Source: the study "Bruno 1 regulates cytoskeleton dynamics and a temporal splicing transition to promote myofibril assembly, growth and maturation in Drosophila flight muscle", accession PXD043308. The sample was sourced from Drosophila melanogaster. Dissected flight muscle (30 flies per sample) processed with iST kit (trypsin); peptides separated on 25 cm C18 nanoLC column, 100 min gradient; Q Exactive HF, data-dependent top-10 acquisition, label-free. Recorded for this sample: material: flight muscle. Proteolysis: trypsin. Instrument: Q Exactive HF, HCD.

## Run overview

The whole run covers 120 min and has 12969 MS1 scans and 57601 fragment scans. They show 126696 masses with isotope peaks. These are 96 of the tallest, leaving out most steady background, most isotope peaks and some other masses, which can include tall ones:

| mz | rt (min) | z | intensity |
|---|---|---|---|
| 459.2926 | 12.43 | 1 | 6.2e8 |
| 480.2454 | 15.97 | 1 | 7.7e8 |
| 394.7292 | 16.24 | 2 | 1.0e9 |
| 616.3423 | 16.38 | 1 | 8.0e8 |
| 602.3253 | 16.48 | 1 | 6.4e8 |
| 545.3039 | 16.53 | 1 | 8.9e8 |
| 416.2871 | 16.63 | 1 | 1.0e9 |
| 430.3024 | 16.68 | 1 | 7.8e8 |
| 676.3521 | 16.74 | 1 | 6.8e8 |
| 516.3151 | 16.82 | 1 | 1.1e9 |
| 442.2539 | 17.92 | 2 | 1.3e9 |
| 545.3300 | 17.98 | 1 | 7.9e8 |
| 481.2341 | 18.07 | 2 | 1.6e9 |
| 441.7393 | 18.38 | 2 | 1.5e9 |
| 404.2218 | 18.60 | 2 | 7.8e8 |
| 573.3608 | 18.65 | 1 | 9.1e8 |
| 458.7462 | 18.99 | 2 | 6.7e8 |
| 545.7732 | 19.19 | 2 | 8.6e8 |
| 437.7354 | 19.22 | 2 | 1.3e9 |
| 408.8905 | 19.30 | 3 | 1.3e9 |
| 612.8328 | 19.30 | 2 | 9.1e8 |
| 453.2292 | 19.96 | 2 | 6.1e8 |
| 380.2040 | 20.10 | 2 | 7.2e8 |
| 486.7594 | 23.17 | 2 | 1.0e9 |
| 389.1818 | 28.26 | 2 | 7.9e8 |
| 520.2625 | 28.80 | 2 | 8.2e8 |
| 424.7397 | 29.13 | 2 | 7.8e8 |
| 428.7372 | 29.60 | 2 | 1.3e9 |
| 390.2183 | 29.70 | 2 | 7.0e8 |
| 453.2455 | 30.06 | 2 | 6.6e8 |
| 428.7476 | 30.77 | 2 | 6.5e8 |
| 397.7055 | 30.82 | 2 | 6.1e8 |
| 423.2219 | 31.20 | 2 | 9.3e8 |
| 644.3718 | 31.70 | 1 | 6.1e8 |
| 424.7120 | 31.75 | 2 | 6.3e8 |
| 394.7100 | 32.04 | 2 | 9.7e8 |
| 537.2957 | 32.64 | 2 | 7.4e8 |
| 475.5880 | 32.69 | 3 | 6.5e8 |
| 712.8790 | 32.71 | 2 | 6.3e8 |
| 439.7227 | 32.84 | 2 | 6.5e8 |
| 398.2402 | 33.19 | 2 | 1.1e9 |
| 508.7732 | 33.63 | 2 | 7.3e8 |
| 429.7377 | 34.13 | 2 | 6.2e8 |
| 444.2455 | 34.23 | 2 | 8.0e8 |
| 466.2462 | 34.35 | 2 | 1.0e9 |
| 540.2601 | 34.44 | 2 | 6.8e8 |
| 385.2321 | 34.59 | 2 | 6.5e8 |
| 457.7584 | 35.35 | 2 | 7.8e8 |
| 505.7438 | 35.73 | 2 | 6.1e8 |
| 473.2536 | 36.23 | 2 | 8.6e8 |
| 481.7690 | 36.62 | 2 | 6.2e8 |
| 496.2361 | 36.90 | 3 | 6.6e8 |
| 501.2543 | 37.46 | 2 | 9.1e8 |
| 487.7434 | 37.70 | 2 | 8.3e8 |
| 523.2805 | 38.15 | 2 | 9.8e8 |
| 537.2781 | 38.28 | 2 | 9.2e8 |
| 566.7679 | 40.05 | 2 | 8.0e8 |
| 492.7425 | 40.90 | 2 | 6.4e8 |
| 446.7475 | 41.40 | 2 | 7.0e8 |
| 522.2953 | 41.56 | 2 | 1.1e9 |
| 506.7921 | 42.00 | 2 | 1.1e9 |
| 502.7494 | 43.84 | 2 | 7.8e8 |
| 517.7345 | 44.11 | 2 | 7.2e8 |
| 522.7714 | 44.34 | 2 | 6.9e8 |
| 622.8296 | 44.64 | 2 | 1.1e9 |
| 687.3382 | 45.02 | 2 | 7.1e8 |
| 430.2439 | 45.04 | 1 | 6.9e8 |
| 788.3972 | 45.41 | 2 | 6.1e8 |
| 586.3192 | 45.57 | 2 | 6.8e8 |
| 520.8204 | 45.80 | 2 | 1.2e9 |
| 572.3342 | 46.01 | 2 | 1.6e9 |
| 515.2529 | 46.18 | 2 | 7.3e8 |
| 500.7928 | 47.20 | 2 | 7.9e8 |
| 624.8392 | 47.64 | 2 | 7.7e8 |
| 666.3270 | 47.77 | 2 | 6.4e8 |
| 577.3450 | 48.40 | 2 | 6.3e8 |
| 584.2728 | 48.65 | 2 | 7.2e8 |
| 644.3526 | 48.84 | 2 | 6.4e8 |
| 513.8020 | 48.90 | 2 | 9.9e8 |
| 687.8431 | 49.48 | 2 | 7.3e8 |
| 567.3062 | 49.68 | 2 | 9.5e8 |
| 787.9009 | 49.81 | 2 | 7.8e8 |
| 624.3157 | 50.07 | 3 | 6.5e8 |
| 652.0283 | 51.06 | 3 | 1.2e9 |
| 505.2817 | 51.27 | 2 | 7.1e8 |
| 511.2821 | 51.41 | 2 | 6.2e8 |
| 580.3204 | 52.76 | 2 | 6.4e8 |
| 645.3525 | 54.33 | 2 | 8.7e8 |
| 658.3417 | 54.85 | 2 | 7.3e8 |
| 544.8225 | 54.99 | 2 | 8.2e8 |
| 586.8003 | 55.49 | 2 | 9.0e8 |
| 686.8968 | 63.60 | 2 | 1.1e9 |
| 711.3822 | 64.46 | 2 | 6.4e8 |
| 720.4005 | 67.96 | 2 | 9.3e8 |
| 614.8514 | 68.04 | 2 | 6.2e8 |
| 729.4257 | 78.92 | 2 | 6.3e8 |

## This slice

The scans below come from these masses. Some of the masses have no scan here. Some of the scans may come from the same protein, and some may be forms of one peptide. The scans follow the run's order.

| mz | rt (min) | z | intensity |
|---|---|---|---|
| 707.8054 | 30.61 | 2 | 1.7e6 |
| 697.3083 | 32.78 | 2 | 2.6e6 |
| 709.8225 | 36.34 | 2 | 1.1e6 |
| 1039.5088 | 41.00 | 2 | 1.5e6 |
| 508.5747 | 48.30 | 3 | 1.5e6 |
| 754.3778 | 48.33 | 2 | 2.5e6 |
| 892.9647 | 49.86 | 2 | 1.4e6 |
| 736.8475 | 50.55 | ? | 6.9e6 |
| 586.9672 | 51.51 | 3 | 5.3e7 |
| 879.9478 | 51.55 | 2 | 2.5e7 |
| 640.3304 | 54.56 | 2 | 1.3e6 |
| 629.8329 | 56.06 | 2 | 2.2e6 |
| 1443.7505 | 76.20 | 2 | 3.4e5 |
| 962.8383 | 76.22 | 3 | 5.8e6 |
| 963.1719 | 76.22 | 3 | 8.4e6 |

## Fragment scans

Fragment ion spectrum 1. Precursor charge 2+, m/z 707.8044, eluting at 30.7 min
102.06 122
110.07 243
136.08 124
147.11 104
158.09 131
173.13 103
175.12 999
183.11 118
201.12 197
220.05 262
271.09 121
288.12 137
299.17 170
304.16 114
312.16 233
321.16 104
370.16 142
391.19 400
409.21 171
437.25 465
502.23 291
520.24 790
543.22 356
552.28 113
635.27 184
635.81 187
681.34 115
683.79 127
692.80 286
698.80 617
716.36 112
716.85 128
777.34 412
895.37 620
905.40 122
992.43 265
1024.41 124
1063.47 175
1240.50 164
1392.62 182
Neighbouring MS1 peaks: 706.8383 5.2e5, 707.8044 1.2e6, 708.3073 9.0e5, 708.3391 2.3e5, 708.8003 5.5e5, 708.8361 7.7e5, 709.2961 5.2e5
Putative peptide: LSEASQAADESER and a sodium ion in place of a proton (+21.982 Da), position not fixed by the fragments
Estimated confidence: 0.90
Protein: Tropomyosin-1, isoforms 33/34 (Tm1, P49455)
Assigned peaks: 102.06 [imm(E)], 158.09 [y1-NH3+], 173.13 [a2+], 175.12 [y1+], 183.11 [b2-H2O+], 201.12 [b2+], 304.16 [y2+], 391.19 [y3+], 502.23 [y4-H2O+], 520.24 [y4+], 635.27 [y5+], 698.80 [precursor-H2O++], 777.34 [y7+], 895.37 [b9+], 905.40 [y8+], 992.43 [y9+], 1024.41 [b10+], 1063.47 [y10+], 1240.50 [b12+]

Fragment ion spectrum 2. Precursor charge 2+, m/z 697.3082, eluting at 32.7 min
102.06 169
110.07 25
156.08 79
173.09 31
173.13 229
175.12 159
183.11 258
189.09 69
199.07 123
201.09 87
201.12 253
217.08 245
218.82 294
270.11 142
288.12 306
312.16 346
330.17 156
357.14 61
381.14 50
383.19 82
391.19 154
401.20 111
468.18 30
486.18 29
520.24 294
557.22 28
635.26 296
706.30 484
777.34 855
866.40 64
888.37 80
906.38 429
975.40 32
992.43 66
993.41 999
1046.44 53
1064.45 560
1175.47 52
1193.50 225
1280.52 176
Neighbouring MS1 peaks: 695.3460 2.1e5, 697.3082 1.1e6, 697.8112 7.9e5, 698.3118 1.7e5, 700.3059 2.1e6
Compared with scan 1, this peptide measures about 20.99 Da lighter. Shared peaks include that scan's b2+, y1+, y3+, y4+, y5+ and y7+.
Putative peptide: LSEASQ[+0.9840]AADESER
Estimated confidence: 0.99
Protein: Tropomyosin-1, isoforms 33/34 (Tm1, P49455)
Assigned peaks: 102.06 [imm(E)], 173.09 [internal EA-CO], 173.13 [a2+], 175.12 [y1+], 183.11 [b2-H2O+], 189.09 [internal SE-CO], 199.07 [internal SE-H2O], 201.09 [internal EA], 201.12 [b2+], 217.08 [internal SE], 270.11 [internal SEA-H2O], 288.12 [internal SEA], 312.16 [b3-H2O+], 330.17 [b3+], 383.19 [b4-H2O+], 391.19 [y3+], 401.20 [b4+], 520.24 [y4+], 635.26 [y5+], 706.30 [y6+], 777.34 [y7+], 888.37 [y8-H2O+], 906.38 [y8+], 975.40 [y9-H2O+], 993.41 [y9+], 1046.44 [y10-H2O+], 1064.45 [y10+], 1175.47 [y11-H2O+], 1193.50 [y11+], 1280.52 [y12+]

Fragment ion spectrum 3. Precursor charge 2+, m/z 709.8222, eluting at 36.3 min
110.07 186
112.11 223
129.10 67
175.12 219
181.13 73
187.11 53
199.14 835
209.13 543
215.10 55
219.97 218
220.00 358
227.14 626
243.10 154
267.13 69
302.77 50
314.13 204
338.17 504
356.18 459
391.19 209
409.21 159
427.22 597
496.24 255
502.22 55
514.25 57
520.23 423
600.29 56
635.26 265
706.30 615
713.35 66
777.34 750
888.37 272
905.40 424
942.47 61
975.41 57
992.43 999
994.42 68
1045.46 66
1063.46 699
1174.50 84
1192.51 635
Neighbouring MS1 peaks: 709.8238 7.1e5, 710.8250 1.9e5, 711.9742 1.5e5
Relative to scan 1, the neutral mass is about 4.04 Da heavier. Shared peaks include that scan's y1+, y3+, y4+, y5+, y7+, y8+, y9+ and y10+.
Putative peptide: [+26.0157]-LSEASQAADESER
Estimated confidence: 0.85
Protein: Tropomyosin-1, isoforms 33/34 (Tm1, P49455)
Assigned peaks: 112.11 [a1+], 175.12 [y1+], 199.14 [a2+], 209.13 [b2-H2O+], 227.14 [b2+], 338.17 [b3-H2O+], 356.18 [b3+], 391.19 [y3+], 409.21 [b4-H2O+], 427.22 [b4+], 496.24 [b5-H2O+], 502.22 [y4-H2O+], 514.25 [b5+], 520.23 [y4+], 635.26 [y5+], 706.30 [y6+], 713.35 [b7+], 777.34 [y7+], 888.37 [y8-NH3+], 905.40 [y8+], 975.41 [y9-NH3+], 992.43 [y9+], 1045.46 [y10-H2O+], 1063.46 [y10+], 1174.50 [y11-H2O+], 1192.51 [y11+]

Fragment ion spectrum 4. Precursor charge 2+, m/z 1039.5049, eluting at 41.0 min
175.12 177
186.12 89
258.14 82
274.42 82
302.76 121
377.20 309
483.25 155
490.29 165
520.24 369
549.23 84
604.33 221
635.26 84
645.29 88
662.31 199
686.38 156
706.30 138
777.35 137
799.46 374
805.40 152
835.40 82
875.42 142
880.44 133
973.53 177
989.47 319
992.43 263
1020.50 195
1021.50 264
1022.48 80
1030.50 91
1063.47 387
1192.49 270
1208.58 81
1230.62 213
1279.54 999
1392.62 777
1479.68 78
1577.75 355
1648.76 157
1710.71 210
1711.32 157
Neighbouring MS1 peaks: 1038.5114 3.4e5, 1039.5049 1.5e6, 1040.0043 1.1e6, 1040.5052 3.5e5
Compared with scan 3, the neutral mass is about 659.37 Da heavier. The peaks in common include scan 3's y1+, y4+, y5+, y6+, y7+, y9+, y10+ and y11+.
Putative peptide: LGSATAK[+57.0215]LSEASQAADESER
Estimated confidence: 0.90
Protein: Tropomyosin-1, isoforms 33/34 (Tm1, P49455)
Assigned peaks: 175.12 [y1+], 258.14 [b3+], 483.25 [b6-H2O+], 520.24 [y4+], 635.26 [y5+], 686.38 [b7+], 706.30 [y6+], 777.35 [y7+], 799.46 [b8+], 835.40 [b17-H2O++], 875.42 [y16++], 992.43 [y9+], 1030.50 [precursor-H2O++], 1063.47 [y10+], 1192.49 [y11+], 1279.54 [y12+], 1392.62 [y13+], 1577.75 [y14+]

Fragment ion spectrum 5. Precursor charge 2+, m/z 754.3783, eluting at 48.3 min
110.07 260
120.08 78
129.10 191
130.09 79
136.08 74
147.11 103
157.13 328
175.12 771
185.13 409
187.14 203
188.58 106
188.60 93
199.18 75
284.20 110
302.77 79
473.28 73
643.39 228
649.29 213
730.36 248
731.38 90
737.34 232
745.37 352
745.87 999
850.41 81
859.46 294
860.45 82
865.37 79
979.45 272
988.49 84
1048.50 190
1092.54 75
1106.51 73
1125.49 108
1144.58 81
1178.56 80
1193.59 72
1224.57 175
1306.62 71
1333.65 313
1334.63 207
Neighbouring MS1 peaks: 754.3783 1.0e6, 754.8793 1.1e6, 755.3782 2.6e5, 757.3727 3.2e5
Putative peptide: ALQNAESEVAALNR and a sodium ion in place of a proton (+21.982 Da), position not fixed by the fragments
Estimated confidence: 0.40
Protein: Tropomyosin-1, isoforms 33/34 (Tm1, P49455), if the peptide is right
Assigned peaks: 157.13 [a2+], 175.12 [y1+], 185.13 [b2+], 473.28 [y4+], 643.39 [y6+], 649.29 [b6+], 745.37 [precursor-H2O++], 745.87 [precursor-NH3++], 859.46 [y8+], 865.37 [b8+], 1106.51 [b11+]

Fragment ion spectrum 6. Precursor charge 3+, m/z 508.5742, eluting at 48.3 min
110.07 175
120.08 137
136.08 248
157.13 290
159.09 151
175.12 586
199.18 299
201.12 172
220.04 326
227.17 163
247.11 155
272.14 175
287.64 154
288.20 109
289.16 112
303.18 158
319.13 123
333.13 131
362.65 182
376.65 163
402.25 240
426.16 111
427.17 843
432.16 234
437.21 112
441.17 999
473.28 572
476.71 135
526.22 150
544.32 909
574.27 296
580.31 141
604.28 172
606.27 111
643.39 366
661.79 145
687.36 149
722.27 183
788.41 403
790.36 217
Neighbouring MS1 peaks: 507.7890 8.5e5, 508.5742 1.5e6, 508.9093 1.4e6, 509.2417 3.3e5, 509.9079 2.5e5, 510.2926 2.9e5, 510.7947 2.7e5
Putative peptide: ALQNAESEVAALNR plus a calcium ion in place of two protons (+37.947 Da), site not determined
Estimated confidence: 0.90
Protein: Tropomyosin-1, isoforms 33/34 (Tm1, P49455)
Assigned peaks: 157.13 [a2+], 175.12 [y1+], 272.14 [y2-NH3+], 289.16 [y2+], 402.25 [y3+], 473.28 [y4+], 544.32 [y5+], 606.27 [y11++], 643.39 [y6+], 661.79 [y12-NH3++]

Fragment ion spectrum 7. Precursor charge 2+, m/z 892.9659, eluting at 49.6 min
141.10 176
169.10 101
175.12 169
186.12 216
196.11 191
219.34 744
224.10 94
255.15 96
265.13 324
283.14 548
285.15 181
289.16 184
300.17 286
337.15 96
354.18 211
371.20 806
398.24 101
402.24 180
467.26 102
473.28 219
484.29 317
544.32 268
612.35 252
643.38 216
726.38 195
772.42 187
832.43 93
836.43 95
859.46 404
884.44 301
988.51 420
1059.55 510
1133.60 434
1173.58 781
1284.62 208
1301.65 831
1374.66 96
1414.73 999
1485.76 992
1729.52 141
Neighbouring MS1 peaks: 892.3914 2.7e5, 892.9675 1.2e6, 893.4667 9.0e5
Putative peptide: NK[+57.0215]ALQNAESEVAALNR
Estimated confidence: 0.40
Not ruled out: [+57.0215]-NKALQNAESEVAALNR, probability 0.35
Protein: Tropomyosin-1, isoforms 33/34 (Tm1, P49455), if the peptide is right
Assigned peaks (best match): 175.12 [y1+], 283.14 [b2-NH3+], 289.16 [y2+], 300.17 [b2+], 354.18 [b3-NH3+], 371.20 [b3+], 402.24 [y3+], 467.26 [b4-NH3+], 473.28 [y4+], 484.29 [b4+], 544.32 [y5+], 612.35 [b5+], 643.38 [y6+], 726.38 [b6+], 859.46 [y8+], 884.44 [precursor-NH3++], 988.51 [y9+], 1059.55 [y10+], 1173.58 [y11+], 1284.62 [y12-NH3+], 1301.65 [y12+], 1414.73 [y13+], 1485.76 [y14+]

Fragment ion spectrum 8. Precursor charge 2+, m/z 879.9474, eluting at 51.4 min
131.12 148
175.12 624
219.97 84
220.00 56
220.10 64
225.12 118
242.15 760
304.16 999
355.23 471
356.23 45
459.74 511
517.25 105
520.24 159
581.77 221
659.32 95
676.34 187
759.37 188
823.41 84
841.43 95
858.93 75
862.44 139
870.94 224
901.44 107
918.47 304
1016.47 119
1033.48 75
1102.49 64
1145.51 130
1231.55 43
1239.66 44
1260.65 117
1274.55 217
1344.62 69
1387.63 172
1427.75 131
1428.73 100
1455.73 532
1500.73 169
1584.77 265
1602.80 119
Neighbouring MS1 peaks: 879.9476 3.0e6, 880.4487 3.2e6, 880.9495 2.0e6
Putative peptide: IQLLEEDLERSEER
Estimated confidence: 0.99
Protein: Tropomyosin-1, isoforms 33/34 (Tm1, P49455)
Assigned peaks: 175.12 [y1+], 225.12 [b2-NH3+], 242.15 [b2+], 304.16 [y2+], 355.23 [b3+], 459.74 [y7++], 517.25 [y8++], 520.24 [y4+], 581.77 [y9++], 659.32 [y5-NH3+], 676.34 [y5+], 759.37 [y12++], 823.41 [y13++], 841.43 [b7+], 870.94 [precursor-H2O++], 901.44 [y7-NH3+], 918.47 [y7+], 1016.47 [y8-NH3+], 1033.48 [y8+], 1145.51 [y9-NH3+], 1239.66 [b10+], 1274.55 [y10-NH3+], 1387.63 [y11-NH3+], 1455.73 [b12+], 1500.73 [y12-NH3+], 1584.77 [b13+]

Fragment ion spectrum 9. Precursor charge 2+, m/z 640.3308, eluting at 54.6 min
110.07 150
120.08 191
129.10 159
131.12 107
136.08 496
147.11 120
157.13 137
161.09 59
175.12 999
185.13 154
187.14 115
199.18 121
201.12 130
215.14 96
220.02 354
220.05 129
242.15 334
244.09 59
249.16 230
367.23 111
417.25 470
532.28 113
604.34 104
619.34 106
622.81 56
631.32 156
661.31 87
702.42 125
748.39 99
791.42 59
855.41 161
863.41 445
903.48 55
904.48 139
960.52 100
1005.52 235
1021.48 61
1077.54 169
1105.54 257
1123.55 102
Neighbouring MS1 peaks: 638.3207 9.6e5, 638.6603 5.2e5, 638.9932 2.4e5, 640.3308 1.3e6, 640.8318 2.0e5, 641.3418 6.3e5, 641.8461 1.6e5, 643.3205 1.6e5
Compared with scan 8, the neutral mass is about 479.23 Da lighter. Recurring here: that scan's b2+ and y1+. Moved by the same mass: scan 8's b13+ to 1105.54 (b9+ here).
Putative peptide: IQLLEEDLER + a sodium ion in place of a proton (+21.982 Da) (site open)
Estimated confidence: 0.90
Protein: Tropomyosin-1, isoforms 33/34 (Tm1, P49455)
Assigned peaks: 175.12 [y1+], 242.15 [b2+], 417.25 [y3+], 532.28 [y4+], 619.34 [b5+], 631.32 [precursor-H2O++], 661.31 [y5+], 748.39 [b6+], 863.41 [b7+], 1021.48 [y8-NH3+], 1077.54 [a9+], 1105.54 [b9+]

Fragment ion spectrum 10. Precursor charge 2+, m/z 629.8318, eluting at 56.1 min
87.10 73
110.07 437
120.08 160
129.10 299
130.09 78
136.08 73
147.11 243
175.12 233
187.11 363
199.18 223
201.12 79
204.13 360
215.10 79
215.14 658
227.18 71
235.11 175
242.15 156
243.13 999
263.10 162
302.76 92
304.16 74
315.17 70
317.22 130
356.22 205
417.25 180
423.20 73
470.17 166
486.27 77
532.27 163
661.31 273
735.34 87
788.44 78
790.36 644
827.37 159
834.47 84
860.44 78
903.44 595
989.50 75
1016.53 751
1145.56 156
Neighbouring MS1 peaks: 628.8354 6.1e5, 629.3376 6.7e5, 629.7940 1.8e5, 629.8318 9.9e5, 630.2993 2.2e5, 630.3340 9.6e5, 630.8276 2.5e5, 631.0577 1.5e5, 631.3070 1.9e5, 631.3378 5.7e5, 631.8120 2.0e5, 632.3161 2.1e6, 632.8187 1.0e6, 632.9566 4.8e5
Relative to scan 9, this peptide measures about 21.00 Da lighter. Recurring here: that scan's y1+, y3+, y4+ and y5+.
Putative peptide: IQ[+0.9840]LLEEDLER
Estimated confidence: 0.99
Protein: Tropomyosin-1, isoforms 33/34 (Tm1, P49455)
Assigned peaks: 175.12 [y1+], 199.18 [internal LL-CO], 215.14 [a2+], 227.18 [internal LL], 243.13 [b2+], 304.16 [y2+], 356.22 [b3+], 417.25 [y3+], 532.27 [y4+], 661.31 [y5+], 790.36 [y6+], 903.44 [y7+], 1016.53 [y8+], 1145.56 [y9+]

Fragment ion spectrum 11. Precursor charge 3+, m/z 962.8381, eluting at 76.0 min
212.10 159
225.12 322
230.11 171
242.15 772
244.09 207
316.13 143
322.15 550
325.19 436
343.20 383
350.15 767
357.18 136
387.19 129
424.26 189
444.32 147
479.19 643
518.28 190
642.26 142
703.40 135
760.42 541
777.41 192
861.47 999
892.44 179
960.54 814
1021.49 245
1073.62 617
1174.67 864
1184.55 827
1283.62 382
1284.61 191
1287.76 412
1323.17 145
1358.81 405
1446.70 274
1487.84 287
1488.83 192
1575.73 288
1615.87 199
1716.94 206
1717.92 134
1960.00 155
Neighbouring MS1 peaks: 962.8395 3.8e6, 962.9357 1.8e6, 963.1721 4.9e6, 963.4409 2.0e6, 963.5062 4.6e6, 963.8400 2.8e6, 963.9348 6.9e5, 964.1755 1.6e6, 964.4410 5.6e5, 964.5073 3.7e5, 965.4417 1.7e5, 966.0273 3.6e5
Putative peptide: IQTVENELDQTQEALTLVTGK[+57.0215]LEEK
Estimated confidence: 0.90
Protein: Tropomyosin-1, isoforms 33/34 (Tm1, P49455)
Assigned peaks: 212.10 [internal QT-H2O], 225.12 [b2-NH3+], 230.11 [internal QT], 242.15 [b2+], 244.09 [internal EN], 325.19 [b3-H2O+], 343.20 [b3+], 357.18 [internal NEL], 387.19 [y3-H2O+], 424.26 [b4-H2O+], 518.28 [y4+], 703.40 [y5+], 760.42 [y6+], 861.47 [y7+], 960.54 [y8+], 1073.62 [y9+], 1174.67 [y10+], 1287.76 [y11+], 1323.17 [y23++], 1358.81 [y12+], 1487.84 [y13+], 1615.87 [y14+], 1716.94 [y15+], 1960.00 [y17+]

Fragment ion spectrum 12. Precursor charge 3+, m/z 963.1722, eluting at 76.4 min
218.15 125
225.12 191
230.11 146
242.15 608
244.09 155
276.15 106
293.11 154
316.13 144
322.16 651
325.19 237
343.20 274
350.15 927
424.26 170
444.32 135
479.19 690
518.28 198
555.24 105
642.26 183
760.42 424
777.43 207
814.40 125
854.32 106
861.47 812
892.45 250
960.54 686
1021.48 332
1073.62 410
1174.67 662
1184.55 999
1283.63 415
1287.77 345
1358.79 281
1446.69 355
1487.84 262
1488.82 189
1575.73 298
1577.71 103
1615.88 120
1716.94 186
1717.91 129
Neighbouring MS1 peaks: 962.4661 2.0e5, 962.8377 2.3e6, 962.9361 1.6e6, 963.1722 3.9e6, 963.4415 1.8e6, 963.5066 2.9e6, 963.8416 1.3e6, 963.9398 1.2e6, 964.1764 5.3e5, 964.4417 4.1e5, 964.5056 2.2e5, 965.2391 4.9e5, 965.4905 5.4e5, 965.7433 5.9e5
Putative peptide: IQTVENELDQTQEALTLVTGK[+58.0055]LEEK
Estimated confidence: 0.35
Protein: Tropomyosin-1, isoforms 33/34 (Tm1, P49455), if the peptide is right
Assigned peaks: 225.12 [b2-NH3+], 242.15 [b2+], 276.15 [y2+], 325.19 [b3-H2O+], 343.20 [b3+], 424.26 [b4-H2O+], 518.28 [y4+], 814.40 [b7+], 1488.82 [y13+], 1717.91 [y15+]

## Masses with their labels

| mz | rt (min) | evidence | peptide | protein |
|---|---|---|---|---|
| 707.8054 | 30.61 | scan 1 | LSEASQAADESER with a sodium ion in place of a proton (+21.982 Da) (unlocalised) | Tm1 |
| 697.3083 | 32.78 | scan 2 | LSEASQ[+0.9840]AADESER | Tm1 |
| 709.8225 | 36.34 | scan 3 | [+26.0157]-LSEASQAADESER | Tm1 |
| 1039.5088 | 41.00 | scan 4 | LGSATAK[+57.0215]LSEASQAADESER | Tm1 |
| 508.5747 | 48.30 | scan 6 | ALQNAESEVAALNR + a calcium ion in place of two protons (+37.947 Da) (site open) | Tm1 |
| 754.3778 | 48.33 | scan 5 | ALQNAESEVAALNR and a sodium ion in place of a proton (+21.982 Da), position not fixed by the fragments (only a guess) | Tm1, if the peptide is right |
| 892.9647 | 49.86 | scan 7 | NK[+57.0215]ALQNAESEVAALNR (only a guess) | Tm1, if the peptide is right |
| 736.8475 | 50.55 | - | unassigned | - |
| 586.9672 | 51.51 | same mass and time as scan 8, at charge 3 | IQLLEEDLERSEER | Tm1 |
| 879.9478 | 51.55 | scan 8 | IQLLEEDLERSEER | Tm1 |
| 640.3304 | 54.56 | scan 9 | IQLLEEDLER with a sodium ion in place of a proton (+21.982 Da); the site is not settled | Tm1 |
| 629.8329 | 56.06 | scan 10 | IQ[+0.9840]LLEEDLER | Tm1 |
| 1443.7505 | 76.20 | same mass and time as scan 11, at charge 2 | IQTVENELDQTQEALTLVTGK[+57.0215]LEEK | Tm1 |
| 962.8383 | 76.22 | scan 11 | IQTVENELDQTQEALTLVTGK[+57.0215]LEEK | Tm1 |
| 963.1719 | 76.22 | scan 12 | IQTVENELDQTQEALTLVTGK[+58.0055]LEEK (only a guess) | Tm1, if the peptide is right |

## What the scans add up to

- Scans 1, 2, 3, 4, 6, 8, 9, 10 and 11: 6 peptides of Tropomyosin-1, isoforms 33/34 (Tm1, P49455). These scans cover residues 50-74, 77-90 and 92-125 of its 518 residues. Scans 5, 7 and 12 may belong here too.